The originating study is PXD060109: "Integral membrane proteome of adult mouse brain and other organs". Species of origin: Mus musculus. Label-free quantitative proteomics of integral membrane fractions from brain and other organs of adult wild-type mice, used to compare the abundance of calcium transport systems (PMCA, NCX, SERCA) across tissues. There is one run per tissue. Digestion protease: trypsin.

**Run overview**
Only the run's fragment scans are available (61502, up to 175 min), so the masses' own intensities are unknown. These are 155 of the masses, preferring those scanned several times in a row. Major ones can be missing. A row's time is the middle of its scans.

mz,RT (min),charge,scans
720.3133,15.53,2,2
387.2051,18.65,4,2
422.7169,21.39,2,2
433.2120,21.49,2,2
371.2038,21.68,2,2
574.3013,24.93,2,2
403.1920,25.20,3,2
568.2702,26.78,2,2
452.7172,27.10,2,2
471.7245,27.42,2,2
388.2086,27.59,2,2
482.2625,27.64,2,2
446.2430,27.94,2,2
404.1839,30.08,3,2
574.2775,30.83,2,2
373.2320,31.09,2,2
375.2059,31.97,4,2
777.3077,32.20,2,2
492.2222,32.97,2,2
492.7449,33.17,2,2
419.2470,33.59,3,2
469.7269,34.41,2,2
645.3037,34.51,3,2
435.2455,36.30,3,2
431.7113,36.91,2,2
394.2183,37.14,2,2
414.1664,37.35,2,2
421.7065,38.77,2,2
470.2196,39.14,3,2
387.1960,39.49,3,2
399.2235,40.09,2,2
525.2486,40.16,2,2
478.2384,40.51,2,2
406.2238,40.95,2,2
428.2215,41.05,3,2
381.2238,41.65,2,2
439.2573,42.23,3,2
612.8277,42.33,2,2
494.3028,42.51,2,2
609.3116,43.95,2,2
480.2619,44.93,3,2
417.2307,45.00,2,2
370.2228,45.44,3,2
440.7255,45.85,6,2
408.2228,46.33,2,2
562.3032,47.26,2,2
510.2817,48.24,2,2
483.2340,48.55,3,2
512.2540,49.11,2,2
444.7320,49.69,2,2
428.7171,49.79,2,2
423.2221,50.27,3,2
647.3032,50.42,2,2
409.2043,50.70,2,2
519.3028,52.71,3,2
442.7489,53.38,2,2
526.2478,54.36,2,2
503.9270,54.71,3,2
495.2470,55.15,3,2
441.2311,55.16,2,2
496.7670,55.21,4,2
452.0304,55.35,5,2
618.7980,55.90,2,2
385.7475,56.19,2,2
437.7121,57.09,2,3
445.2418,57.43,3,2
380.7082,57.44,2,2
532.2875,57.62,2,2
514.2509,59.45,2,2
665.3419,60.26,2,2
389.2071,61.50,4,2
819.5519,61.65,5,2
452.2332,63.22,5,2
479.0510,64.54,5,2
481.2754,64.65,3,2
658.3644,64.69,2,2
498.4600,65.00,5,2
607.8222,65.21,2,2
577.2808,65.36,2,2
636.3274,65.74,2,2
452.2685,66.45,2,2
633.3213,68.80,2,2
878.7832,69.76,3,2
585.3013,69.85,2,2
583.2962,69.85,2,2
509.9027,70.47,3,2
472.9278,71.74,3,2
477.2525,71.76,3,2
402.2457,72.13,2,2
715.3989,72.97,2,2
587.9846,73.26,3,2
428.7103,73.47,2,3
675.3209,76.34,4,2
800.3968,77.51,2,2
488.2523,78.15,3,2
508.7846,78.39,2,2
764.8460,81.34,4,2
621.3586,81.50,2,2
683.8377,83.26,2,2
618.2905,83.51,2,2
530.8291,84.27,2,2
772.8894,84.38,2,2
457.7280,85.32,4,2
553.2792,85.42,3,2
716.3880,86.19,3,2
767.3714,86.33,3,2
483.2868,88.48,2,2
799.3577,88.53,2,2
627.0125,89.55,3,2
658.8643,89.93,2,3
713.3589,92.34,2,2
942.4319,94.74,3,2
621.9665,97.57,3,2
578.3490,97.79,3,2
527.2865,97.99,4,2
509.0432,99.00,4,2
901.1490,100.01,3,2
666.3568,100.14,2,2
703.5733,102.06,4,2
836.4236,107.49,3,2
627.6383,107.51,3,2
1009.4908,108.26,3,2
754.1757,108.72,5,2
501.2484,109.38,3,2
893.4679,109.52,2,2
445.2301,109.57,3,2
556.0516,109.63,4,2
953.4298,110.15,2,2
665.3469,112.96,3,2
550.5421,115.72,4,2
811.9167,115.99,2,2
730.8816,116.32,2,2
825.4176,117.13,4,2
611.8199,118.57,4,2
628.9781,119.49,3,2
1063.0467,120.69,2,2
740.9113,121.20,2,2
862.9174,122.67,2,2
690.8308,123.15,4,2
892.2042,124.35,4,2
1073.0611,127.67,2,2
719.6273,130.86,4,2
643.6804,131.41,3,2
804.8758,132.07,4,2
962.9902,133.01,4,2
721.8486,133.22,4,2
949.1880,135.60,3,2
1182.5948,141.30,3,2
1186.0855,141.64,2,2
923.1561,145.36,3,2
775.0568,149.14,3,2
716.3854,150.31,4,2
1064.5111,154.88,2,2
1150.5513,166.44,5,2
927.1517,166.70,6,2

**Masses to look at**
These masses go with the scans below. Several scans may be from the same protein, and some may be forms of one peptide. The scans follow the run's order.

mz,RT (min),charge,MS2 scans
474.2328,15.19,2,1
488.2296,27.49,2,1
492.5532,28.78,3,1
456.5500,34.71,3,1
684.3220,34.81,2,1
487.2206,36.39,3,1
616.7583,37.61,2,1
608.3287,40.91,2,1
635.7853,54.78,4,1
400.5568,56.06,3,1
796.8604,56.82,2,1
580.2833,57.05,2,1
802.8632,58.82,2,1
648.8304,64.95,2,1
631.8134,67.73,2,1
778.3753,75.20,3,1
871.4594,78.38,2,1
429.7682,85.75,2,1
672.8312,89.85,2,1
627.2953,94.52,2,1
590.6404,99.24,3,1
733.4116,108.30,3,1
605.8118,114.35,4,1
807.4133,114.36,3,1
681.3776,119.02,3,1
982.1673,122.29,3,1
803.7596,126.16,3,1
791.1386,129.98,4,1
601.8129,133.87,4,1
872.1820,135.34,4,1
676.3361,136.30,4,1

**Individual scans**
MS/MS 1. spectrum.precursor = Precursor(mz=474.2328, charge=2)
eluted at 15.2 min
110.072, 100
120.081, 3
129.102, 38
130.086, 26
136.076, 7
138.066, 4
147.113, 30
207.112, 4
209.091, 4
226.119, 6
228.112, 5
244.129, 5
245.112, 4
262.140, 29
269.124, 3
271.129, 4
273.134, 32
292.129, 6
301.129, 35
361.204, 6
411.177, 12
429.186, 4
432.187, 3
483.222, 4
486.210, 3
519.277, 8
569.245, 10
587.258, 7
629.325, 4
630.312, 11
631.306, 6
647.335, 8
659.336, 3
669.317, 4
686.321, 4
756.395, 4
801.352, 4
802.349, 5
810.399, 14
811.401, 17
Assigned peaks: 147.11 -> y(1), 262.14 -> y(2), 361.20 -> y(3), 519.28 -> y(5), 647.34 -> y(6), 810.40 -> y(7), 301.13 -> b(2), 429.19 -> b(3), 486.21 -> b(4), 587.26 -> b(5), 686.32 -> b(6), 801.35 -> b(7), 129.10 -> y(1)-H2O, 130.09 -> y(1)-NH3, 244.13 -> y(2)-H2O, 245.11 -> y(2)-NH3, 629.33 -> y(6)-H2O, 630.31 -> y(6)-NH3, 411.18 -> b(3)-H2O, 569.25 -> b(5)-H2O, 273.13 -> a(2), 292.13 -> internal-YQ, 110.07 -> H immonium, 136.08 -> Y immonium
Best match: HYQGTVDK
Match probability: 99%
Could also be: -
Source protein: Syntaxin-binding protein 1 (Stxbp1, O08599)

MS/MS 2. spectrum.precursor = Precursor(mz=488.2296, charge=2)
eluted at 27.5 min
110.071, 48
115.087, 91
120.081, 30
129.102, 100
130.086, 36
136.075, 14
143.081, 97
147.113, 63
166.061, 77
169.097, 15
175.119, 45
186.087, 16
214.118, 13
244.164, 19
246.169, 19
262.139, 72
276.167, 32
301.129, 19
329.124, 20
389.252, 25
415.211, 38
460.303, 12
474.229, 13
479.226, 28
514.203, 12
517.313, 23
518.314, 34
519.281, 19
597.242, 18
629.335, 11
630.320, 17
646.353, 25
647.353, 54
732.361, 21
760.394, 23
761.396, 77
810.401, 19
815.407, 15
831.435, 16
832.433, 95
Relative to scan 1, this peptide measures about 27.99 Da heavier. Recurring here: scan 1's y(1), y(2), y(5) and y(7). Shifted by that mass: that scan's b(2) to 329.12, b(4) to 514.20.
Assigned peaks: 147.11 -> y(1), 262.14 -> y(2), 519.28 -> y(5), 810.40 -> y(7), 166.06 -> b(1), 329.12 -> b(2), 514.20 -> b(4), 129.10 -> y(1)-H2O, 130.09 -> y(1)-NH3, 597.24 -> b(5)-H2O, 301.13 -> a(2), 479.23 -> precursor-H2O^2, 110.07 -> H immonium, 136.08 -> Y immonium
Best match: (+27.99)-HYQGTVDK
Match probability: 90%
Could also be: -
Source protein: Syntaxin-binding protein 1 (Stxbp1, O08599)

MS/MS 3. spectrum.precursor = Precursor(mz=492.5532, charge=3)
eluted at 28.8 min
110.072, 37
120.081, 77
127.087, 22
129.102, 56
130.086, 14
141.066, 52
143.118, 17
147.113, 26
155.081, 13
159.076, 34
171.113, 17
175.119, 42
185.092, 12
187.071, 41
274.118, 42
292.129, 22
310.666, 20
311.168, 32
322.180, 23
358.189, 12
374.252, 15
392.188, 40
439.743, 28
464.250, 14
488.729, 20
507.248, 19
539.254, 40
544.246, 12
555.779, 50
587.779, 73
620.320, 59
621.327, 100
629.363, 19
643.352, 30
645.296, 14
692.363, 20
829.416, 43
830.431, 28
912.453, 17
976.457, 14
Assigned peaks: 175.12 -> y(1), 374.25 -> y(3), 643.35 -> y(6), 322.18 -> y(6)^2, 829.42 -> y(8), 976.46 -> y(9), 488.73 -> y(9)^2, 539.25 -> y(10)^2, 587.78 -> y(11)^2, 392.19 -> y(11)^3, 645.30 -> y(12)^2, 187.07 -> b(2), 912.45 -> y(9)-CH4SO, 555.78 -> y(11)-CH4SO^2, 159.08 -> a(2)
Best match: ADDPTM(+15.99)GEGPDKAR
Match probability: 99%
Could also be: -
Source protein: Syntaxin-binding protein 1 (Stxbp1, O08599)

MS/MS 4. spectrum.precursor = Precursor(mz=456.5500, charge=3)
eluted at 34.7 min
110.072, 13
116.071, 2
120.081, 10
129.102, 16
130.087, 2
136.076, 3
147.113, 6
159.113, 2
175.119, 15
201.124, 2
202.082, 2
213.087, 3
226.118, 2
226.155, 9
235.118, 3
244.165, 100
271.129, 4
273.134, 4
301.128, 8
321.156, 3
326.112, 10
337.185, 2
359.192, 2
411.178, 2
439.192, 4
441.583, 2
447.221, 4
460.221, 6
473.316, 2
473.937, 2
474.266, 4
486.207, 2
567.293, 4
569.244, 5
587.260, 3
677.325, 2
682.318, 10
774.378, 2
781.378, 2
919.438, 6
Compared with scan 1, the neutral mass is about 420.18 Da heavier. Shared peaks include that scan's b(2), b(4) and b(5). Moved by the same mass: scan 1's y(1) to 567.29 (y(4) here), y(2) to 682.32 (y(5) here), y(3) to 781.38 (y(6) here).
Assigned peaks: 175.12 -> y(1), 326.11 -> y(2), 439.19 -> y(3), 567.29 -> y(4), 682.32 -> y(5), 781.38 -> y(6), 301.13 -> b(2), 486.21 -> b(4), 587.26 -> b(5), 411.18 -> b(3)-H2O, 569.24 -> b(5)-H2O, 273.13 -> a(2), 110.07 -> H immonium, 136.08 -> Y immonium
Best match: HYQGTVDKLC(+47.98)R
Match probability: 90%
Could also be: -
Source protein: Syntaxin-binding protein 1 (Stxbp1, O08599)

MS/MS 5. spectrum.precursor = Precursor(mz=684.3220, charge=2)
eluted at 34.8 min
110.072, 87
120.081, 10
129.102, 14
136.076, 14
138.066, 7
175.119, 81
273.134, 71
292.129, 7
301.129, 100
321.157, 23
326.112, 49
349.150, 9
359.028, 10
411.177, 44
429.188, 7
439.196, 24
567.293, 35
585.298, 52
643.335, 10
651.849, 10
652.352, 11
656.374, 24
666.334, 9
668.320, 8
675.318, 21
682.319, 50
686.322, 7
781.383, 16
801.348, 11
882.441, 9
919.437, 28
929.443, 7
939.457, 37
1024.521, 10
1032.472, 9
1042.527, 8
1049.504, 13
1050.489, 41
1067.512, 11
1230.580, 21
Same neutral mass as scan 4, in a different charge state and at about the same time. Shared peaks include scan 4's b(2), y(1), y(2), y(3), y(4), y(5) and y(6).
Assigned peaks: 175.12 -> y(1), 326.11 -> y(2), 439.20 -> y(3), 567.29 -> y(4), 682.32 -> y(5), 781.38 -> y(6), 882.44 -> y(7), 939.46 -> y(8), 1067.51 -> y(9), 1230.58 -> y(10), 301.13 -> b(2), 429.19 -> b(3), 686.32 -> b(6), 801.35 -> b(7), 929.44 -> b(8), 1042.53 -> b(9), 1049.50 -> y(9)-H2O, 1050.49 -> y(9)-NH3, 411.18 -> b(3)-H2O, 668.32 -> b(6)-H2O, 1024.52 -> b(9)-H2O, 273.13 -> a(2), 675.32 -> precursor-H2O^2, 292.13 -> internal-YQ, 349.15 -> internal-YQG, 110.07 -> H immonium, 136.08 -> Y immonium
Best match: HYQGTVDKLC(+47.98)R
Match probability: 90%
Could also be: -
Source protein: Syntaxin-binding protein 1 (Stxbp1, O08599)

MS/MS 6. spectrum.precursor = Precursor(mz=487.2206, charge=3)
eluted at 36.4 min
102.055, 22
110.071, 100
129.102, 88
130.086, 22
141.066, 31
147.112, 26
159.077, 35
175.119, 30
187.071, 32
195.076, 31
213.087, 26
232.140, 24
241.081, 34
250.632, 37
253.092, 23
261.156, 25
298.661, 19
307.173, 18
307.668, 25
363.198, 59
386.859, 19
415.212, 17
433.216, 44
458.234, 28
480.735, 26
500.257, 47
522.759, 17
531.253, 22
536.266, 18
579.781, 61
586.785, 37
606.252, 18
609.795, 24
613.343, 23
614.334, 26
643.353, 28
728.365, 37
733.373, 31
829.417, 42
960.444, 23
Compared with scan 3, the neutral mass is about 16.00 Da lighter. Shared peaks include scan 3's b(2), y(1), y(6) and y(8). Moved by the same mass, divided by the ion's charge: that scan's y(9) to 960.44, y(9)^2 to 480.74, y(10)^2 to 531.25, y(11)^2 to 579.78, y(11)^3 to 386.86.
Assigned peaks: 175.12 -> y(1), 643.35 -> y(6), 829.42 -> y(8), 415.21 -> y(8)^2, 960.44 -> y(9), 480.74 -> y(9)^2, 531.25 -> y(10)^2, 579.78 -> y(11)^2, 386.86 -> y(11)^3, 187.07 -> b(2), 159.08 -> a(2), 102.06 -> E immonium
Best match: ADDPTMGEGPDKAR
Match probability: 99%
Could also be: -
Source protein: Syntaxin-binding protein 1 (Stxbp1, O08599)

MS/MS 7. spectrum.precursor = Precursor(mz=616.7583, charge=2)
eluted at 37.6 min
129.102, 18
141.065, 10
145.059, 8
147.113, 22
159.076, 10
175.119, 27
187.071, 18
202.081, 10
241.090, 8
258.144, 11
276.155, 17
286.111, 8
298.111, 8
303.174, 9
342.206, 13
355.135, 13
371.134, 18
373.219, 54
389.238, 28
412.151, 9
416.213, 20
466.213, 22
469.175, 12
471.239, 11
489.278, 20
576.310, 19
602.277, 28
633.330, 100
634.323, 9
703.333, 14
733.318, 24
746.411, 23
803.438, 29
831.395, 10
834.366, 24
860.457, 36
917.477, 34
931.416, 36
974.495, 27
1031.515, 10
Relative to scan 6, the neutral mass is about 227.14 Da lighter. Shared peaks include that scan's b(2). Shifted by that mass, divided by the ion's charge: scan 6's y(6) to 416.21 (y(4) here), y(8) to 602.28 (y(6) here), y(9) to 733.32 (y(7) here), y(11)^2 to 466.21 (y(9)^2 here).
Assigned peaks: 147.11 -> y(1), 416.21 -> y(4), 602.28 -> y(6), 733.32 -> y(7), 834.37 -> y(8), 931.42 -> y(9), 466.21 -> y(9)^2, 187.07 -> b(2), 129.10 -> y(1)-H2O, 159.08 -> a(2)
Best match: ADDPTMGEGPDK
Match probability: 99%
Could also be: -
Source protein: Syntaxin-binding protein 1 (Stxbp1, O08599)

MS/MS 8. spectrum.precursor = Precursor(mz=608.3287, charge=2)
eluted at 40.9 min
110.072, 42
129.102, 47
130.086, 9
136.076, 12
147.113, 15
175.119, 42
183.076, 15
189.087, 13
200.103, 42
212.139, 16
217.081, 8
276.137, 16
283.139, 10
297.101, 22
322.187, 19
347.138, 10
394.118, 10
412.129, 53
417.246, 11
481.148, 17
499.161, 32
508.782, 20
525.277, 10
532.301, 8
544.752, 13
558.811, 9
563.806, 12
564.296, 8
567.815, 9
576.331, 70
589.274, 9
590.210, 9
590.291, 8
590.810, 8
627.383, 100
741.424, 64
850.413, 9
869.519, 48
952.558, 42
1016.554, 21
Assigned peaks: 175.12 -> y(1), 417.25 -> y(3), 627.38 -> y(5), 741.42 -> y(6), 869.52 -> y(7), 1016.55 -> y(8), 508.78 -> y(8)^2, 200.10 -> b(2), 347.14 -> b(3), 589.27 -> b(5), 952.56 -> y(8)-CH4SO, 563.81 -> y(9)-H2O^2, 564.30 -> y(9)-NH3^2, 183.08 -> b(2)-NH3, 283.14 -> b(3)-CH4SO, 525.28 -> b(5)-CH4SO, 576.33 -> precursor-CH4SO^2, 276.14 -> internal-M(+15.99)K
Best match: AQM(+15.99)KNPILER
Match probability: 99%
Could also be: -
Source protein: Syntaxin-binding protein 1 (Stxbp1, O08599)

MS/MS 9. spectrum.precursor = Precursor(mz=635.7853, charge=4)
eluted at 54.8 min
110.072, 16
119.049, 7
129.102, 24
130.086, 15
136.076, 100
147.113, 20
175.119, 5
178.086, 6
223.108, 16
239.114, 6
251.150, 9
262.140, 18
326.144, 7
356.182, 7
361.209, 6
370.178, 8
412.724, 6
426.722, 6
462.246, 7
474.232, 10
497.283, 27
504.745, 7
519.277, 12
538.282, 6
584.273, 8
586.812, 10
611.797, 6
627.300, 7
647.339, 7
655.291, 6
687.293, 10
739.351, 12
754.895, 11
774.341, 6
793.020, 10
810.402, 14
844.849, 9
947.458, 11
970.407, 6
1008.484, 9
Against scan 1, this peptide measures about 1592.66 Da heavier. Recurring here: that scan's y(1), y(2), y(3), y(5), y(6) and y(7).
Assigned peaks: 147.11 -> y(1), 262.14 -> y(2), 361.21 -> y(3), 519.28 -> y(5), 647.34 -> y(6), 810.40 -> y(7), 947.46 -> y(8), 474.23 -> y(8)^2, 538.28 -> y(9)^2, 611.80 -> y(10)^2, 687.29 -> y(11)^2, 844.85 -> y(14)^2, 793.02 -> y(20)^3, 739.35 -> b(6), 370.18 -> b(6)^2, 426.72 -> b(7)^2, 462.25 -> b(8)^2, 584.27 -> b(10)^2, 129.10 -> y(1)-H2O, 130.09 -> y(1)-NH3, 655.29 -> y(11)-CH4SO^2, 223.11 -> a(2), 239.11 -> internal-TH, 251.15 -> internal-HL, 326.14 -> internal-STH, 110.07 -> H immonium, 136.08 -> Y immonium
Best match: YSTHLHLAEDC(+47.98)M(+15.99)KHYQGTVDK
Match probability: 90%
Could also be: -
Source protein: Syntaxin-binding protein 1 (Stxbp1, O08599)

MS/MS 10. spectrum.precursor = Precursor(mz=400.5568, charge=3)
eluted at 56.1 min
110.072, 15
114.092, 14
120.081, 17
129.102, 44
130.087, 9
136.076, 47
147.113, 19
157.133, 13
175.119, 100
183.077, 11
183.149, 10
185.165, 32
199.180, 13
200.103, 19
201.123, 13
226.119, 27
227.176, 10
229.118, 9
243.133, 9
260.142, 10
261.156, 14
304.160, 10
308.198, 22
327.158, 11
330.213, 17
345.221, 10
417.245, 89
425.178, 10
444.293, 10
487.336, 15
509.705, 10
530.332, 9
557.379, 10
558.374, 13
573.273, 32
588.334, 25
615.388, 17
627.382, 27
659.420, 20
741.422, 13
Relative to scan 8, this peptide measures about 15.99 Da lighter. Shared peaks include that scan's b(2), y(1), y(3), y(5) and y(6). Shifted by that mass: scan 8's b(5) to 573.27.
Assigned peaks: 175.12 -> y(1), 304.16 -> y(2), 417.25 -> y(3), 530.33 -> y(4), 627.38 -> y(5), 741.42 -> y(6), 200.10 -> b(2), 573.27 -> b(5), 183.08 -> b(2)-NH3, 327.16 -> b(6)-NH3^2
Best match: AQMKNPILER
Match probability: 99%
Could also be: -
Source protein: Syntaxin-binding protein 1 (Stxbp1, O08599)

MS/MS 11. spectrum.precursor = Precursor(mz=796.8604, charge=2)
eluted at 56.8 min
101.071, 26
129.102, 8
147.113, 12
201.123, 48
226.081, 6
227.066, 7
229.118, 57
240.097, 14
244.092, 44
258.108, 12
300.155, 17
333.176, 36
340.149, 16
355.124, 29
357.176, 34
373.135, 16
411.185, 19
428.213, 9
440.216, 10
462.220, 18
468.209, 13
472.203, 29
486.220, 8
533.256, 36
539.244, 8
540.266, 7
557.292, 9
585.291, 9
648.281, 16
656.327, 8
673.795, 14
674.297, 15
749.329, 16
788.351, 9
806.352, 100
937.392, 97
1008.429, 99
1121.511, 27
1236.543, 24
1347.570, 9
Assigned peaks: 147.11 -> y(1), 333.18 -> y(3), 462.22 -> y(4), 533.26 -> y(5), 648.28 -> y(6), 749.33 -> y(7), 806.35 -> y(8), 937.39 -> y(9), 1008.43 -> y(10), 1121.51 -> y(11), 1236.54 -> y(12), 229.12 -> b(2), 357.18 -> b(3), 472.20 -> b(4), 585.29 -> b(5), 656.33 -> b(6), 129.10 -> y(1)-H2O, 1347.57 -> y(13)-NH3, 673.80 -> y(13)-H2O^2, 340.15 -> b(3)-NH3, 201.12 -> a(2), 557.29 -> a(5), 788.35 -> precursor-NH3^2, 240.10 -> internal-EQ-H2O, 244.09 -> internal-QD, 258.11 -> internal-EQ, 300.16 -> internal-DLA, 355.12 -> internal-EQD-H2O, 373.14 -> internal-EQD, 428.21 -> internal-QDLA, 486.22 -> internal-EQDL, 101.07 -> Q immonium, 674.30 -> y(13)-H2O^2+i
Best match: VEQDLAMGTDAEGEK
Match probability: 99%
Could also be: -
Source protein: Syntaxin-binding protein 1 (Stxbp1, O08599)

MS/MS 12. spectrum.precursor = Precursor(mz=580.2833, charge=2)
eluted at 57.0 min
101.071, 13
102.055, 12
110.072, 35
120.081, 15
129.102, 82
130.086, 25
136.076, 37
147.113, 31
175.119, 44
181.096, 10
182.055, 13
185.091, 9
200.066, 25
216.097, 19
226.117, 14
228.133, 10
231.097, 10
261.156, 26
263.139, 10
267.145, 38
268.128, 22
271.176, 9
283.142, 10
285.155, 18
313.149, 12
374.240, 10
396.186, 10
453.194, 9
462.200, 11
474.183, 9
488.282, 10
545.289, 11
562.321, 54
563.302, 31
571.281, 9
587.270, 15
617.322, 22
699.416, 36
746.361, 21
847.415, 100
Assigned peaks: 147.11 -> y(1), 261.16 -> y(2), 374.24 -> y(3), 488.28 -> y(4), 617.32 -> y(5), 746.36 -> y(6), 847.42 -> y(7), 200.07 -> b(2), 313.15 -> b(3), 129.10 -> y(1)-H2O, 130.09 -> y(1)-NH3, 182.06 -> b(2)-H2O, 396.19 -> b(4)-H2O, 285.16 -> a(3), 571.28 -> precursor-H2O^2, 474.18 -> internal-TEEN, 102.06 -> E immonium
Best match: (+27.99)-NGITEENLNK
Match probability: 85%
Could also be: -
Source protein: Syntaxin-binding protein 1 (Stxbp1, O08599)

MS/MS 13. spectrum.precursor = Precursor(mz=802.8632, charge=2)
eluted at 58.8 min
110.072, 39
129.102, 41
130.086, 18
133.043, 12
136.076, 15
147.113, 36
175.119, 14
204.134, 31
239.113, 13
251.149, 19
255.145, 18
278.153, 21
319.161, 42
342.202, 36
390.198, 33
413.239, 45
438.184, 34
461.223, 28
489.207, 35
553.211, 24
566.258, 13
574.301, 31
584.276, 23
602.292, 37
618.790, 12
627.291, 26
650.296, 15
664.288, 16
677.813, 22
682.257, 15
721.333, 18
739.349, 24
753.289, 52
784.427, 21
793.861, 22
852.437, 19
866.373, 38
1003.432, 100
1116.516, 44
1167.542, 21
Relative to scan 9, the neutral mass is about 935.40 Da lighter. Recurring here: scan 9's b(6), b(10)^2 and y(1).
Assigned peaks: 147.11 -> y(1), 278.15 -> y(2), 438.18 -> y(3), 553.21 -> y(4), 682.26 -> y(5), 753.29 -> y(6), 866.37 -> y(7), 1003.43 -> y(8), 1116.52 -> y(9), 627.29 -> y(10)^2, 677.81 -> y(11)^2, 721.33 -> y(12)^2, 489.21 -> b(4), 602.29 -> b(5), 739.35 -> b(6), 852.44 -> b(7), 1167.54 -> b(10), 584.28 -> b(10)^2, 664.29 -> b(11)^2, 129.10 -> y(1)-H2O, 130.09 -> y(1)-NH3, 574.30 -> a(5), 793.86 -> precursor-H2O^2, 239.11 -> internal-TH, 251.15 -> internal-HL, 110.07 -> H immonium, 133.04 -> C(cam) immonium, 136.08 -> Y immonium
Best match: YSTHLHLAEDC(+57.02)MK
Match probability: 99%
Could also be: -
Source protein: Syntaxin-binding protein 1 (Stxbp1, O08599)

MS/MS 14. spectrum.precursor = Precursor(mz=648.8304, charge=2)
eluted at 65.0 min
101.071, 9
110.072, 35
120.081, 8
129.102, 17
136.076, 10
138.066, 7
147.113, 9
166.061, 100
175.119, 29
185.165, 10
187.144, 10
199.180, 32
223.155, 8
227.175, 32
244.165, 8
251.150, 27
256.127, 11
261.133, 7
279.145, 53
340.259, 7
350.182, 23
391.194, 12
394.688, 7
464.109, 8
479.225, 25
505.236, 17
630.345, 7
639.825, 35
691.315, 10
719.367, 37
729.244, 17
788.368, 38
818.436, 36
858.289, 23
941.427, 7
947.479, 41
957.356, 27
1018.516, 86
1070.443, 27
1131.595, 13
Assigned peaks: 175.12 -> y(1), 719.37 -> y(6), 818.44 -> y(7), 947.48 -> y(8), 1018.52 -> y(9), 1131.60 -> y(10), 166.06 -> b(1), 279.15 -> b(2), 350.18 -> b(3), 479.23 -> b(4), 261.13 -> b(2)-H2O, 138.07 -> a(1), 251.15 -> a(2), 639.83 -> precursor-H2O^2, 101.07 -> Q immonium, 110.07 -> H immonium
Best match: (+27.99)-HIAEVSQEVTR
Match probability: 90%
Could also be: -
Source protein: Syntaxin-binding protein 1 (Stxbp1, O08599)

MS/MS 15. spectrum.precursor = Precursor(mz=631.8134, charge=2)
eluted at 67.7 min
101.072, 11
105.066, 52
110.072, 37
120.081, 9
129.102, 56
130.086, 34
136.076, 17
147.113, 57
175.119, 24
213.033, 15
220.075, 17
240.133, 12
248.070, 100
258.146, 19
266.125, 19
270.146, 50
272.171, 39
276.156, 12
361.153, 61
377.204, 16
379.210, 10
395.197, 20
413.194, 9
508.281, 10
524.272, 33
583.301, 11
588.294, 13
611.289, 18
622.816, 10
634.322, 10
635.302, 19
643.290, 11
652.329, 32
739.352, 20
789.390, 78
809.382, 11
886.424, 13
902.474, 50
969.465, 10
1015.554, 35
Assigned peaks: 147.11 -> y(1), 276.16 -> y(2), 377.20 -> y(3), 524.27 -> y(4), 652.33 -> y(5), 789.39 -> y(6), 395.20 -> y(6)^2, 902.47 -> y(7), 1015.55 -> y(8), 508.28 -> y(8)^2, 588.29 -> y(9)^2, 248.07 -> b(2), 361.15 -> b(3), 611.29 -> b(5), 739.35 -> b(6), 886.42 -> b(7), 129.10 -> y(1)-H2O, 130.09 -> y(1)-NH3, 258.15 -> y(2)-H2O, 634.32 -> y(5)-H2O, 635.30 -> y(5)-NH3, 969.47 -> b(8)-H2O, 220.08 -> a(2), 583.30 -> a(5), 622.82 -> precursor-H2O^2, 266.13 -> internal-HQ, 379.21 -> internal-LHQ, 413.19 -> internal-HQF, 101.07 -> Q immonium, 110.07 -> H immonium, 120.08 -> F immonium
Best match: SC(+57.02)LLHQFTEK
Match probability: 99%
Could also be: -
Source protein: Ras-related protein Rab-14 (Rab14, Q91V41)

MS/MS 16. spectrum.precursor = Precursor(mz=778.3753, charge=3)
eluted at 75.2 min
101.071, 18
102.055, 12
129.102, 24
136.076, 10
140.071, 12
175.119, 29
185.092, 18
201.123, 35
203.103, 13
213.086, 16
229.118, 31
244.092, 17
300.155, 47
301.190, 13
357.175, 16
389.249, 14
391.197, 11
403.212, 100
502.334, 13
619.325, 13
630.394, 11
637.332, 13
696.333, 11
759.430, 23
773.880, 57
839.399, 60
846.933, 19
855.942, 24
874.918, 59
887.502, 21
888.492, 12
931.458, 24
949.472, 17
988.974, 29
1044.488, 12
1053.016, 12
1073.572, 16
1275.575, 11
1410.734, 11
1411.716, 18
Against scan 11, this peptide measures about 740.40 Da heavier. The peaks in common include that scan's b(2) and b(3). Moved by the same mass: that scan's y(3) to 1073.57 (y(9) here).
Assigned peaks: 175.12 -> y(1), 403.21 -> y(3), 1073.57 -> y(9), 637.33 -> y(11)^2, 773.88 -> y(14)^2, 839.40 -> y(15)^2, 874.92 -> y(16)^2, 931.46 -> y(17)^2, 988.97 -> y(18)^2, 229.12 -> b(2), 357.18 -> b(3), 1044.49 -> y(19)-NH3^2, 201.12 -> a(2), 185.09 -> internal-DP-CO, 213.09 -> internal-DP, 244.09 -> internal-QD, 300.16 -> internal-DLA, 101.07 -> Q immonium, 102.06 -> E immonium
Best match: VEQDLAMGTDAEGEKIKDPMR
Match probability: 99%
Could also be: -
Source protein: Syntaxin-binding protein 1 (Stxbp1, O08599)

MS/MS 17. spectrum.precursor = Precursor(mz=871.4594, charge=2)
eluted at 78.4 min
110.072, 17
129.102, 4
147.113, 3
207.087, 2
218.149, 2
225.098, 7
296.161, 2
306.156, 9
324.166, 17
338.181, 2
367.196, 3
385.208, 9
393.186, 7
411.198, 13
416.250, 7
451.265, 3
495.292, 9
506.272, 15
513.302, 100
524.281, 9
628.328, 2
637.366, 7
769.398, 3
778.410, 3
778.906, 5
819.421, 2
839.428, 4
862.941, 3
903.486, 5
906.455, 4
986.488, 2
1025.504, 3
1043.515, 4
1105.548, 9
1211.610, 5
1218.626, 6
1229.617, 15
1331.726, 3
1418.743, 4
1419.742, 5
Assigned peaks: 147.11 -> y(1), 218.15 -> y(2), 416.25 -> y(4), 513.30 -> y(5), 628.33 -> y(6), 903.49 -> y(8), 1105.55 -> y(10), 1218.63 -> y(11), 1331.73 -> y(12), 1418.74 -> y(13), 778.41 -> y(14)^2, 324.17 -> b(3), 411.20 -> b(4), 524.28 -> b(5), 637.37 -> b(6), 839.43 -> b(8), 986.49 -> b(9), 1229.62 -> b(11), 129.10 -> y(1)-H2O, 495.29 -> y(5)-H2O, 769.40 -> y(14)-H2O^2, 819.42 -> y(15)-NH3^2, 306.16 -> b(3)-H2O, 393.19 -> b(4)-H2O, 506.27 -> b(5)-H2O, 1211.61 -> b(11)-H2O, 862.94 -> precursor-NH3^2, 207.09 -> internal-HS-H2O, 225.10 -> internal-HS, 296.16 -> internal-PPT, 338.18 -> internal-HSL, 367.20 -> internal-PPTA, 451.27 -> internal-HSLI, 110.07 -> H immonium, 778.91 -> y(14)^2+i, 1419.74 -> y(13)+i
Best match: SVHSLISDFKDPPTAK
Match probability: 99%
Could also be: -
Source protein: Syntaxin-binding protein 1 (Stxbp1, O08599)

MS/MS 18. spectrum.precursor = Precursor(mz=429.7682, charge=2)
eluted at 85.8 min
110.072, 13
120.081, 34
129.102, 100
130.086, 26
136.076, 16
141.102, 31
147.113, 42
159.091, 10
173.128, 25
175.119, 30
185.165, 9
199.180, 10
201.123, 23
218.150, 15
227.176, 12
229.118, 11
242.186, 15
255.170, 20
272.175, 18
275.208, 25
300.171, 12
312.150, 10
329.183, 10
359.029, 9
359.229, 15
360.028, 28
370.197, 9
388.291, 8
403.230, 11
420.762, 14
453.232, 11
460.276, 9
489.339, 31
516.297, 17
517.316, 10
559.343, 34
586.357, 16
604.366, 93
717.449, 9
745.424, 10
Assigned peaks: 147.11 -> y(1), 275.21 -> y(2), 388.29 -> y(3), 489.34 -> y(4), 604.37 -> y(5), 717.45 -> y(6), 359.23 -> y(6)^2, 255.17 -> b(2), 370.20 -> b(3), 129.10 -> y(1)-H2O, 130.09 -> y(1)-NH3, 586.36 -> y(5)-H2O, 453.23 -> b(4)-H2O, 227.18 -> a(2), 420.76 -> precursor-H2O^2
Best match: (+27.99)-LLDTLKK
Match probability: 80%
Could also be: -
Source protein: Syntaxin-binding protein 1 (Stxbp1, O08599), if the peptide is right

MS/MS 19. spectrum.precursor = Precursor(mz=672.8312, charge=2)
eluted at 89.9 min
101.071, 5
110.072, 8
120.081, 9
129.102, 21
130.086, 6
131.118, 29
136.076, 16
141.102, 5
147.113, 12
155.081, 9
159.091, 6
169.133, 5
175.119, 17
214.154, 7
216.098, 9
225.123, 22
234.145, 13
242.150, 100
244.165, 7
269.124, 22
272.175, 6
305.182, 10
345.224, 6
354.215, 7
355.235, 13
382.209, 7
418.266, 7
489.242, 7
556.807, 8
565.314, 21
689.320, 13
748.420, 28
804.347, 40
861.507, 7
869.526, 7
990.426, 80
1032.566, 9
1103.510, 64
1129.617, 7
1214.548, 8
Assigned peaks: 175.12 -> y(1), 489.24 -> y(4), 689.32 -> y(6), 804.35 -> y(7), 990.43 -> y(8), 1103.51 -> y(9), 242.15 -> b(2), 355.24 -> b(3), 1214.55 -> y(10)-NH3, 225.12 -> b(2)-NH3, 214.15 -> a(2), 101.07 -> Q immonium, 159.09 -> W immonium
Best match: LQIWDT(+27.99)AGQER
Match probability: 75%
Could also be: LQLWDT(+27.99)AGQER (10%)
Source protein: Ras-related protein Rab-14 (Rab14, Q91V41) (or a close relative)

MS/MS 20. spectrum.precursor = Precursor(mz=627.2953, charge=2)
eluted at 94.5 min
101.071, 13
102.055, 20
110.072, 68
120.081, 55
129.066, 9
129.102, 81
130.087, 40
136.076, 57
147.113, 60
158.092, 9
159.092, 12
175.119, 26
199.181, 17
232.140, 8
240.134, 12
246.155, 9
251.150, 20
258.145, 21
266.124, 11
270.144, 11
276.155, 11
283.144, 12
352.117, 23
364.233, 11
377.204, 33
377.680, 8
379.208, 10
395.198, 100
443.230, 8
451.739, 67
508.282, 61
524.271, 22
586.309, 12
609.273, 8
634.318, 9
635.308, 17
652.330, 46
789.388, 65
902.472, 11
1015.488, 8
Compared with scan 15, this peptide measures about 9.04 Da lighter. Recurring here: that scan's y(2), y(3), y(4), y(5), y(6), y(6)^2, y(7) and y(8)^2. Shifted by that mass: scan 15's b(3) to 352.12.
Assigned peaks: 147.11 -> y(1), 276.16 -> y(2), 377.20 -> y(3), 524.27 -> y(4), 652.33 -> y(5), 789.39 -> y(6), 395.20 -> y(6)^2, 902.47 -> y(7), 451.74 -> y(7)^2, 508.28 -> y(8)^2, 352.12 -> b(3), 129.10 -> y(1)-H2O, 130.09 -> y(1)-NH3, 258.15 -> y(2)-H2O, 634.32 -> y(5)-H2O, 635.31 -> y(5)-NH3, 443.23 -> y(7)-NH3^2, 251.15 -> internal-LH, 266.12 -> internal-HQ, 364.23 -> internal-LLH, 379.21 -> internal-LHQ, 101.07 -> Q immonium, 102.06 -> E immonium, 110.07 -> H immonium, 120.08 -> F immonium
Best match: SC(+47.98)LLHQFTEK
Match probability: 90%
Could also be: -
Source protein: Ras-related protein Rab-14 (Rab14, Q91V41)

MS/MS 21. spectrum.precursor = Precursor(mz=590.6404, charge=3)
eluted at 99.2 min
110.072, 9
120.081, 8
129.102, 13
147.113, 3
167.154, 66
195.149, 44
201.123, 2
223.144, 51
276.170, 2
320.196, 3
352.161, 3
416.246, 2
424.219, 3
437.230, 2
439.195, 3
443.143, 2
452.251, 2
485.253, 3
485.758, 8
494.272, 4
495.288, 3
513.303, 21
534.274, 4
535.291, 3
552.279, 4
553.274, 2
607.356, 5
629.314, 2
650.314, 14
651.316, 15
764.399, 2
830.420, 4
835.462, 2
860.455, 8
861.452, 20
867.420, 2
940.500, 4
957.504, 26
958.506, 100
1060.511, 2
Assigned peaks: 147.11 -> y(1), 416.25 -> y(4), 513.30 -> y(5), 452.25 -> y(8)^2, 553.27 -> y(10)^2, 352.16 -> b(3), 439.20 -> b(4), 552.28 -> b(5), 867.42 -> b(8), 629.31 -> b(11)^2, 129.10 -> y(1)-H2O, 201.12 -> y(2)-NH3, 495.29 -> y(5)-H2O, 534.27 -> b(5)-H2O, 110.07 -> H immonium, 120.08 -> F immonium
Best match: (+27.99)-SVHSLISDFKDPPTAK
Match probability: 20%
Could also be: S(+27.99)VHSLISDFKDPPTAK (15%)
Source protein: Syntaxin-binding protein 1 (Stxbp1, O08599), if the peptide is right

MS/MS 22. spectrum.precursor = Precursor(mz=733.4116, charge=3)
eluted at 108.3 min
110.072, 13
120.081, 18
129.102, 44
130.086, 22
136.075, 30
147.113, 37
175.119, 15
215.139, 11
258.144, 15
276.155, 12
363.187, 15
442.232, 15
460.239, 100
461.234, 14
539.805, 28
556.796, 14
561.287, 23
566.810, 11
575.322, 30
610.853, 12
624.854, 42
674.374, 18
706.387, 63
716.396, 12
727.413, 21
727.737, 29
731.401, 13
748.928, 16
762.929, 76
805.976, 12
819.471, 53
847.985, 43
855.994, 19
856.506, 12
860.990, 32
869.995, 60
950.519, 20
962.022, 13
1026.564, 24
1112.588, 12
Assigned peaks: 147.11 -> y(1), 276.16 -> y(2), 363.19 -> y(3), 460.24 -> y(4), 561.29 -> y(5), 674.37 -> y(6), 950.52 -> y(8), 539.81 -> b(9)^2, 575.32 -> b(10)^2, 624.85 -> b(11)^2, 706.39 -> b(12)^2, 762.93 -> b(13)^2, 819.47 -> b(14)^2, 870.00 -> b(15)^2, 1026.56 -> b(18)^2, 129.10 -> y(1)-H2O, 130.09 -> y(1)-NH3, 258.14 -> y(2)-H2O, 442.23 -> y(4)-H2O, 716.40 -> y(13)-H2O^2, 566.81 -> b(10)-NH3^2, 860.99 -> b(15)-H2O^2, 727.41 -> precursor-H2O^3, 727.74 -> precursor-NH3^3, 215.14 -> internal-IT, 136.08 -> Y immonium
Best match: RREPLPSLEAVYLITPSEK
Match probability: 99%
Could also be: -
Source protein: Syntaxin-binding protein 1 (Stxbp1, O08599)

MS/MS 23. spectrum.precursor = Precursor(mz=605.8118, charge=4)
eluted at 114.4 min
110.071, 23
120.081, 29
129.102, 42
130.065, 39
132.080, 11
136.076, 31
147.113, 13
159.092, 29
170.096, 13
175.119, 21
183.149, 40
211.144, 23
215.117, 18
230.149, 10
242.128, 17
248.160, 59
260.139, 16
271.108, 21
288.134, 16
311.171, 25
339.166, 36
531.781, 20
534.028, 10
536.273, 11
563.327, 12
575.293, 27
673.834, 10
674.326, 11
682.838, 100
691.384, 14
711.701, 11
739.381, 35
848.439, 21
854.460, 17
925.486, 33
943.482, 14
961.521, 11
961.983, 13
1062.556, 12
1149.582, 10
Assigned peaks: 147.11 -> y(1), 248.16 -> y(2), 848.44 -> y(7), 961.52 -> y(8), 1062.56 -> y(9), 531.78 -> y(9)^2, 961.98 -> y(16)^2, 711.70 -> y(18)^3, 534.03 -> y(18)^4, 288.13 -> b(2), 129.10 -> y(1)-H2O, 230.15 -> y(2)-H2O, 260.14 -> a(2), 159.09 -> W immonium
Best match: WTPIIKDIM(+15.99)EDTIEDKLDTK
Match probability: 90%
Could also be: -
Source protein: Syntaxin-binding protein 1 (Stxbp1, O08599)

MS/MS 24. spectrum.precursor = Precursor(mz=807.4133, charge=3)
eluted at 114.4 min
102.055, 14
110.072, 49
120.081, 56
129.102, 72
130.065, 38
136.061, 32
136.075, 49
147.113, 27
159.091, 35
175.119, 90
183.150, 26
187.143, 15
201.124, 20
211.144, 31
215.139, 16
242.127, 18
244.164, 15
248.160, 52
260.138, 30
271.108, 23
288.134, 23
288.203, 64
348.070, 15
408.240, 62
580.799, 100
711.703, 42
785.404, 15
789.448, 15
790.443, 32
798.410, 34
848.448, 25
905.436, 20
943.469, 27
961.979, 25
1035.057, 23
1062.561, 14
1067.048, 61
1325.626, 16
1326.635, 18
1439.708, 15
The same neutral mass as scan 23, in a different charge state and at about the same time. The peaks in common include that scan's b(2), y(1), y(2), y(9), y(16)^2 and y(18)^3.
Assigned peaks: 147.11 -> y(1), 248.16 -> y(2), 1062.56 -> y(9), 905.44 -> y(15)^2, 961.98 -> y(16)^2, 1067.05 -> y(18)^2, 711.70 -> y(18)^3, 288.13 -> b(2), 129.10 -> y(1)-H2O, 1035.06 -> y(18)-CH4SO^2, 260.14 -> a(2), 102.06 -> E immonium, 159.09 -> W immonium
Best match: WTPIIKDIM(+15.99)EDTIEDKLDTK
Match probability: 90%
Could also be: -
Source protein: Syntaxin-binding protein 1 (Stxbp1, O08599)

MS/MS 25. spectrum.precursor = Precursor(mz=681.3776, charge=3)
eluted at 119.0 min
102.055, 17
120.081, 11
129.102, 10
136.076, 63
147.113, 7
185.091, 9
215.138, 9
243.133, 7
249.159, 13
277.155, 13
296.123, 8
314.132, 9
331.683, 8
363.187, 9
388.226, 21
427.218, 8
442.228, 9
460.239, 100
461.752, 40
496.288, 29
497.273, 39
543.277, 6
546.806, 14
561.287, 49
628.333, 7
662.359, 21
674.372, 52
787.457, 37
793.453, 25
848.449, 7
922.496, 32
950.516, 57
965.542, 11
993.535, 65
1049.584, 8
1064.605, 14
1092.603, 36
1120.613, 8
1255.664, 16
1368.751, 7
Compared with scan 22, this peptide measures about 156.10 Da lighter. Shared peaks include scan 22's y(1), y(3), y(4), y(5), y(6) and y(8). Shifted by that mass, divided by the ion's charge: that scan's b(9)^2 to 461.75 (b(8)^2 here), b(10)^2 to 497.27 (b(9)^2 here), b(11)^2 to 546.81 (b(10)^2 here), b(12)^2 to 628.33 (b(11)^2 here).
Assigned peaks: 147.11 -> y(1), 363.19 -> y(3), 460.24 -> y(4), 561.29 -> y(5), 674.37 -> y(6), 787.46 -> y(7), 950.52 -> y(8), 1049.58 -> y(9), 1120.61 -> y(10), 496.29 -> b(4), 793.45 -> b(7), 922.50 -> b(8), 461.75 -> b(8)^2, 993.54 -> b(9), 497.27 -> b(9)^2, 1092.60 -> b(10), 546.81 -> b(10)^2, 1255.66 -> b(11), 628.33 -> b(11)^2, 1368.75 -> b(12), 129.10 -> y(1)-H2O, 442.23 -> y(4)-H2O, 543.28 -> y(5)-H2O, 662.36 -> b(6)-H2O, 331.68 -> b(6)-H2O^2, 388.23 -> b(7)-H2O^2, 965.54 -> a(9), 1064.61 -> a(10), 185.09 -> internal-PS, 215.14 -> internal-IT, 243.13 -> internal-LE, 249.16 -> internal-YL-CO, 277.16 -> internal-YL, 296.12 -> internal-PSE-H2O, 314.13 -> internal-PSE, 427.22 -> internal-PSLE, 102.06 -> E immonium, 136.08 -> Y immonium
Best match: REPLPSLEAVYLITPSEK
Match probability: 99%
Could also be: -
Source protein: Syntaxin-binding protein 1 (Stxbp1, O08599)

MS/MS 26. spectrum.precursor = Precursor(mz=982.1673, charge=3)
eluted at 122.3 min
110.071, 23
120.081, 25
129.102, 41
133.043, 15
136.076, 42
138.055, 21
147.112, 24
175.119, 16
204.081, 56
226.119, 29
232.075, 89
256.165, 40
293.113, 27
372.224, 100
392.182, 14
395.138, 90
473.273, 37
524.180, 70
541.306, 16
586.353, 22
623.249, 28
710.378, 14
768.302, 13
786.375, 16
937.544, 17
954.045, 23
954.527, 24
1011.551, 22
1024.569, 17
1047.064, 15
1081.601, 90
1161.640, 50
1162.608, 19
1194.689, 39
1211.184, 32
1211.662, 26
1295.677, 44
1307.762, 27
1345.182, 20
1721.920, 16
Assigned peaks: 147.11 -> y(1), 372.22 -> y(3), 473.27 -> y(4), 586.35 -> y(5), 937.54 -> y(8), 1024.57 -> y(9), 1081.60 -> y(10), 541.31 -> y(10)^2, 1194.69 -> y(11), 1307.76 -> y(12), 954.05 -> y(17)^2, 1011.55 -> y(18)^2, 1047.06 -> y(19)^2, 1161.64 -> y(21)^2, 1211.18 -> y(22)^2, 232.08 -> b(2), 395.14 -> b(3), 524.18 -> b(4), 623.25 -> b(5), 129.10 -> y(1)-H2O, 133.04 -> a(1), 204.08 -> a(2), 226.12 -> internal-PQ, 293.11 -> internal-YE, 392.18 -> internal-YEV, 110.07 -> H immonium, 136.08 -> Y immonium
Best match: C(+57.02)AYEVTQAN(+0.98)GKWEVLIGSTHILTPQK
Match probability: 90%
Could also be: -
Source protein: Syntaxin-binding protein 1 (Stxbp1, O08599)

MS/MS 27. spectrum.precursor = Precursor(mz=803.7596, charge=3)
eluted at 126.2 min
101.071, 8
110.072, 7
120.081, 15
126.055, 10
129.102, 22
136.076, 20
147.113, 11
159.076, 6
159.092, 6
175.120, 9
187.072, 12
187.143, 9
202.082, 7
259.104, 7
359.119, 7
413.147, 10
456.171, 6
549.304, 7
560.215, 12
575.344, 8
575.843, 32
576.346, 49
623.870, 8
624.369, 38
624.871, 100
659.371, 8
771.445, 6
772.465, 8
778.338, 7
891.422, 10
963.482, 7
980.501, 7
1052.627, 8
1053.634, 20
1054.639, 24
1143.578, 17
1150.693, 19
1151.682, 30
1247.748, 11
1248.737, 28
Assigned peaks: 147.11 -> y(1), 980.50 -> y(8), 187.07 -> b(2), 778.34 -> b(7), 891.42 -> b(8), 129.10 -> y(1)-H2O, 963.48 -> y(8)-NH3, 159.08 -> a(2), 101.07 -> Q immonium, 136.08 -> Y immonium
Best match: GEYKDNALLAQLIQDKLDAYK
Match probability: 90%
Could also be: -
Source protein: Syntaxin-binding protein 1 (Stxbp1, O08599)

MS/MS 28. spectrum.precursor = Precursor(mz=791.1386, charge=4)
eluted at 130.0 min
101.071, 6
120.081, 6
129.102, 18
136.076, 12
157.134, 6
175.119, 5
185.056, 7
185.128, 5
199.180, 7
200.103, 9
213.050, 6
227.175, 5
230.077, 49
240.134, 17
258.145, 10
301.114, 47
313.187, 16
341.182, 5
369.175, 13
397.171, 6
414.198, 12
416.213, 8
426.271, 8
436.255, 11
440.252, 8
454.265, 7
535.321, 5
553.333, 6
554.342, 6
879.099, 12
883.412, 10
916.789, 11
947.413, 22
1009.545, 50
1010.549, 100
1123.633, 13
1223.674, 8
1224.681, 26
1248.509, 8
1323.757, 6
Assigned peaks: 416.21 -> y(4), 947.41 -> y(9), 1248.51 -> y(12), 879.10 -> y(24)^3, 916.79 -> y(25)^3, 230.08 -> b(2), 301.11 -> b(3), 414.20 -> b(4), 129.10 -> y(1)-H2O, 341.18 -> y(3)-H2O, 883.41 -> y(9)-CH4SO, 213.05 -> b(2)-NH3, 397.17 -> b(4)-NH3, 313.19 -> internal-LAQ, 426.27 -> internal-LLAQ, 101.07 -> Q immonium, 136.08 -> Y immonium
Best match: DNALLAQLIQDKLDAYKADDPTM(+15.99)GEGPDK
Match probability: 90%
Could also be: -
Source protein: Syntaxin-binding protein 1 (Stxbp1, O08599)

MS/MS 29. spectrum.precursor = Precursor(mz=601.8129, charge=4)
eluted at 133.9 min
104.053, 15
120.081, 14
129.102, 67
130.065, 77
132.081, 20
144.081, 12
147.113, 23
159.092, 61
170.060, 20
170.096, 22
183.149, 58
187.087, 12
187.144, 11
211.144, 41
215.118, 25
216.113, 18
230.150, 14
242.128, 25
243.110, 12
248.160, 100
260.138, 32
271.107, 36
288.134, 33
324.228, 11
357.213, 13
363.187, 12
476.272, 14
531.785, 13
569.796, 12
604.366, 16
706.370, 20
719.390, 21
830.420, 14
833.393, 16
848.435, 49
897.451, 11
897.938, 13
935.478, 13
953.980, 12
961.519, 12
Against scan 24, this peptide measures about 16.00 Da lighter. The peaks in common include that scan's b(2), y(1) and y(2). Shifted by that mass, divided by the ion's charge: that scan's y(15)^2 to 897.45, y(16)^2 to 953.98, y(18)^3 to 706.37.
Assigned peaks: 147.11 -> y(1), 248.16 -> y(2), 363.19 -> y(3), 476.27 -> y(4), 604.37 -> y(5), 719.39 -> y(6), 848.44 -> y(7), 961.52 -> y(8), 531.79 -> y(9)^2, 833.39 -> y(14)^2, 897.45 -> y(15)^2, 953.98 -> y(16)^2, 706.37 -> y(18)^3, 288.13 -> b(2), 129.10 -> y(1)-H2O, 230.15 -> y(2)-H2O, 830.42 -> y(7)-H2O, 260.14 -> a(2), 183.15 -> internal-PI-CO, 211.14 -> internal-PI, 324.23 -> internal-PII, 357.21 -> internal-IKD, 104.05 -> M immonium, 159.09 -> W immonium
Best match: WTPIIKDIMEDTIEDKLDTK
Match probability: 99%
Could also be: -
Source protein: Syntaxin-binding protein 1 (Stxbp1, O08599)

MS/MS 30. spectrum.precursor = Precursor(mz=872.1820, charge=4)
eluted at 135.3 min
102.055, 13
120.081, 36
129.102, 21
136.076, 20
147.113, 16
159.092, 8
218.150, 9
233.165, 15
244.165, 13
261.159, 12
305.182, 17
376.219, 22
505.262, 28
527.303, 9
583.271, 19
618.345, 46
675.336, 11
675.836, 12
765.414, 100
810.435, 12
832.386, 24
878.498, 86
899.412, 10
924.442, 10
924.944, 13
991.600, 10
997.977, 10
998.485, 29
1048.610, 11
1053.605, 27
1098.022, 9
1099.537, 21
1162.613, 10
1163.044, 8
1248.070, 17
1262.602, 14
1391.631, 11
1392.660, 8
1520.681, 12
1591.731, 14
Assigned peaks: 147.11 -> y(1), 218.15 -> y(2), 305.18 -> y(3), 376.22 -> y(4), 505.26 -> y(5), 618.35 -> y(6), 765.41 -> y(7), 878.50 -> y(8), 1048.61 -> y(10), 998.49 -> b(9), 1099.54 -> b(10), 1262.60 -> b(11), 1391.63 -> b(12), 1520.68 -> b(13), 1591.73 -> b(14), 924.44 -> b(16)^2, 997.98 -> b(17)^2, 1098.02 -> b(19)^2, 1248.07 -> b(22)^2, 832.39 -> b(22)^3, 129.10 -> y(1)-H2O, 233.17 -> internal-LF-CO, 261.16 -> internal-LF, 102.06 -> E immonium, 120.08 -> F immonium, 136.08 -> Y immonium, 924.94 -> b(16)^2+i
Best match: ADLEAQRDVTYEEAKQFAEENGLLFLEASAK
Match probability: 99%
Could also be: -
Source protein: Ras-related protein Rab-14 (Rab14, Q91V41)

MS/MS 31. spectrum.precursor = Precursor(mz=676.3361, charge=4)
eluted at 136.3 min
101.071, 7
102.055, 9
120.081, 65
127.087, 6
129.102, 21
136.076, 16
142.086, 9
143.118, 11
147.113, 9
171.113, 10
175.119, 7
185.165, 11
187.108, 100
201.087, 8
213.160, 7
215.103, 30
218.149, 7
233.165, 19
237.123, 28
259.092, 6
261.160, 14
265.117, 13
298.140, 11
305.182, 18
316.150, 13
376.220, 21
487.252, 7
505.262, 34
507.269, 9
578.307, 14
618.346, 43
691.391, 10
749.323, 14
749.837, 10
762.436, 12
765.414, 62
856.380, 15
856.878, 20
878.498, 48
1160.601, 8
Relative to scan 30, the neutral mass is about 783.38 Da lighter. Recurring here: scan 30's y(1), y(2), y(3), y(4), y(5), y(6), y(7) and y(8). Moved by the same mass, divided by the ion's charge: scan 30's b(9) to 215.10 (b(2) here), b(10) to 316.15 (b(3) here), b(22)^2 to 856.38 (b(15)^2 here).
Assigned peaks: 147.11 -> y(1), 218.15 -> y(2), 305.18 -> y(3), 376.22 -> y(4), 505.26 -> y(5), 618.35 -> y(6), 765.41 -> y(7), 878.50 -> y(8), 215.10 -> b(2), 316.15 -> b(3), 856.38 -> b(15)^2, 129.10 -> y(1)-H2O, 487.25 -> y(5)-H2O, 298.14 -> b(3)-H2O, 187.11 -> a(2), 143.12 -> internal-GL-CO, 171.11 -> internal-GL, 201.09 -> internal-EA, 233.17 -> internal-LF-CO, 237.12 -> internal-TY-CO, 259.09 -> internal-EE, 261.16 -> internal-LF, 265.12 -> internal-TY, 101.07 -> Q immonium, 102.06 -> E immonium, 120.08 -> F immonium, 136.08 -> Y immonium, 856.88 -> b(15)^2+i
Best match: DVTYEEAKQFAEENGLLFLEASAK
Match probability: 90%
Could also be: -
Source protein: Ras-related protein Rab-14 (Rab14, Q91V41)

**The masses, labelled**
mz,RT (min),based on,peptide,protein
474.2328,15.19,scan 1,HYQGTVDK,Stxbp1
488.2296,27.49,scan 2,(+27.99)-HYQGTVDK,Stxbp1
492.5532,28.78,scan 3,ADDPTM(+15.99)GEGPDKAR,Stxbp1
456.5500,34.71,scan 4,HYQGTVDKLC(+47.98)R,Stxbp1
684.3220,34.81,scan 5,HYQGTVDKLC(+47.98)R,Stxbp1
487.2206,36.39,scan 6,ADDPTMGEGPDKAR,Stxbp1
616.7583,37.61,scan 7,ADDPTMGEGPDK,Stxbp1
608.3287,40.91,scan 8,AQM(+15.99)KNPILER,Stxbp1
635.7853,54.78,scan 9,YSTHLHLAEDC(+47.98)M(+15.99)KHYQGTVDK,Stxbp1
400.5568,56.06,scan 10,AQMKNPILER,Stxbp1
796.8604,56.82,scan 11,VEQDLAMGTDAEGEK,Stxbp1
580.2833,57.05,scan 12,(+27.99)-NGITEENLNK,Stxbp1
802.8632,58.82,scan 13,YSTHLHLAEDC(+57.02)MK,Stxbp1
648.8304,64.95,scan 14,(+27.99)-HIAEVSQEVTR,Stxbp1
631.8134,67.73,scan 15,SC(+57.02)LLHQFTEK,Rab14
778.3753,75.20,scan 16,VEQDLAMGTDAEGEKIKDPMR,Stxbp1
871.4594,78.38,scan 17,SVHSLISDFKDPPTAK,Stxbp1
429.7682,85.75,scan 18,(+27.99)-LLDTLKK (uncertain),"Stxbp1, if the peptide is right"
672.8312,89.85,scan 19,LQIWDT(+27.99)AGQER (I or L uncertain),Rab14 (or a close relative)
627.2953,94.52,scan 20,SC(+47.98)LLHQFTEK,Rab14
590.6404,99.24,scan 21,(+27.99)-SVHSLISDFKDPPTAK (only a guess),"Stxbp1, if the peptide is right"
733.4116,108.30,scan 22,RREPLPSLEAVYLITPSEK,Stxbp1
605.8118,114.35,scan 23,WTPIIKDIM(+15.99)EDTIEDKLDTK,Stxbp1
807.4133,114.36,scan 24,WTPIIKDIM(+15.99)EDTIEDKLDTK,Stxbp1
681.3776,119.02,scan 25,REPLPSLEAVYLITPSEK,Stxbp1
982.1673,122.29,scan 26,C(+57.02)AYEVTQAN(+0.98)GKWEVLIGSTHILTPQK,Stxbp1
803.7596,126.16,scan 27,GEYKDNALLAQLIQDKLDAYK,Stxbp1
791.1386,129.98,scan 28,DNALLAQLIQDKLDAYKADDPTM(+15.99)GEGPDK,Stxbp1
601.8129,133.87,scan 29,WTPIIKDIMEDTIEDKLDTK,Stxbp1
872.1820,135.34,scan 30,ADLEAQRDVTYEEAKQFAEENGLLFLEASAK,Rab14
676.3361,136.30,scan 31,DVTYEEAKQFAEENGLLFLEASAK,Rab14

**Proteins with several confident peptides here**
- Scans 1, 2, 3, 4, 5, 6, 7, 8, 9, 10, 11, 12, 13, 14, 16, 17, 22, 23, 24, 25, 26, 27, 28 and 29: 18 peptides of Syntaxin-binding protein 1 (Stxbp1, O08599). These scans cover residues 64-98, 162-171, 193-227, 295-305, 344-388, 416-425, 478-497 and 552-577 of its 594 residues. Scans 18 and 21 may belong here too.
- Scans 15, 19, 20, 30 and 31: 4 peptides of Ras-related protein Rab-14 (Rab14, Q91V41). These scans cover residues 25-34, 62-72 and 126-156 of its 215 residues. 1 of the peptides could also come from a close relative.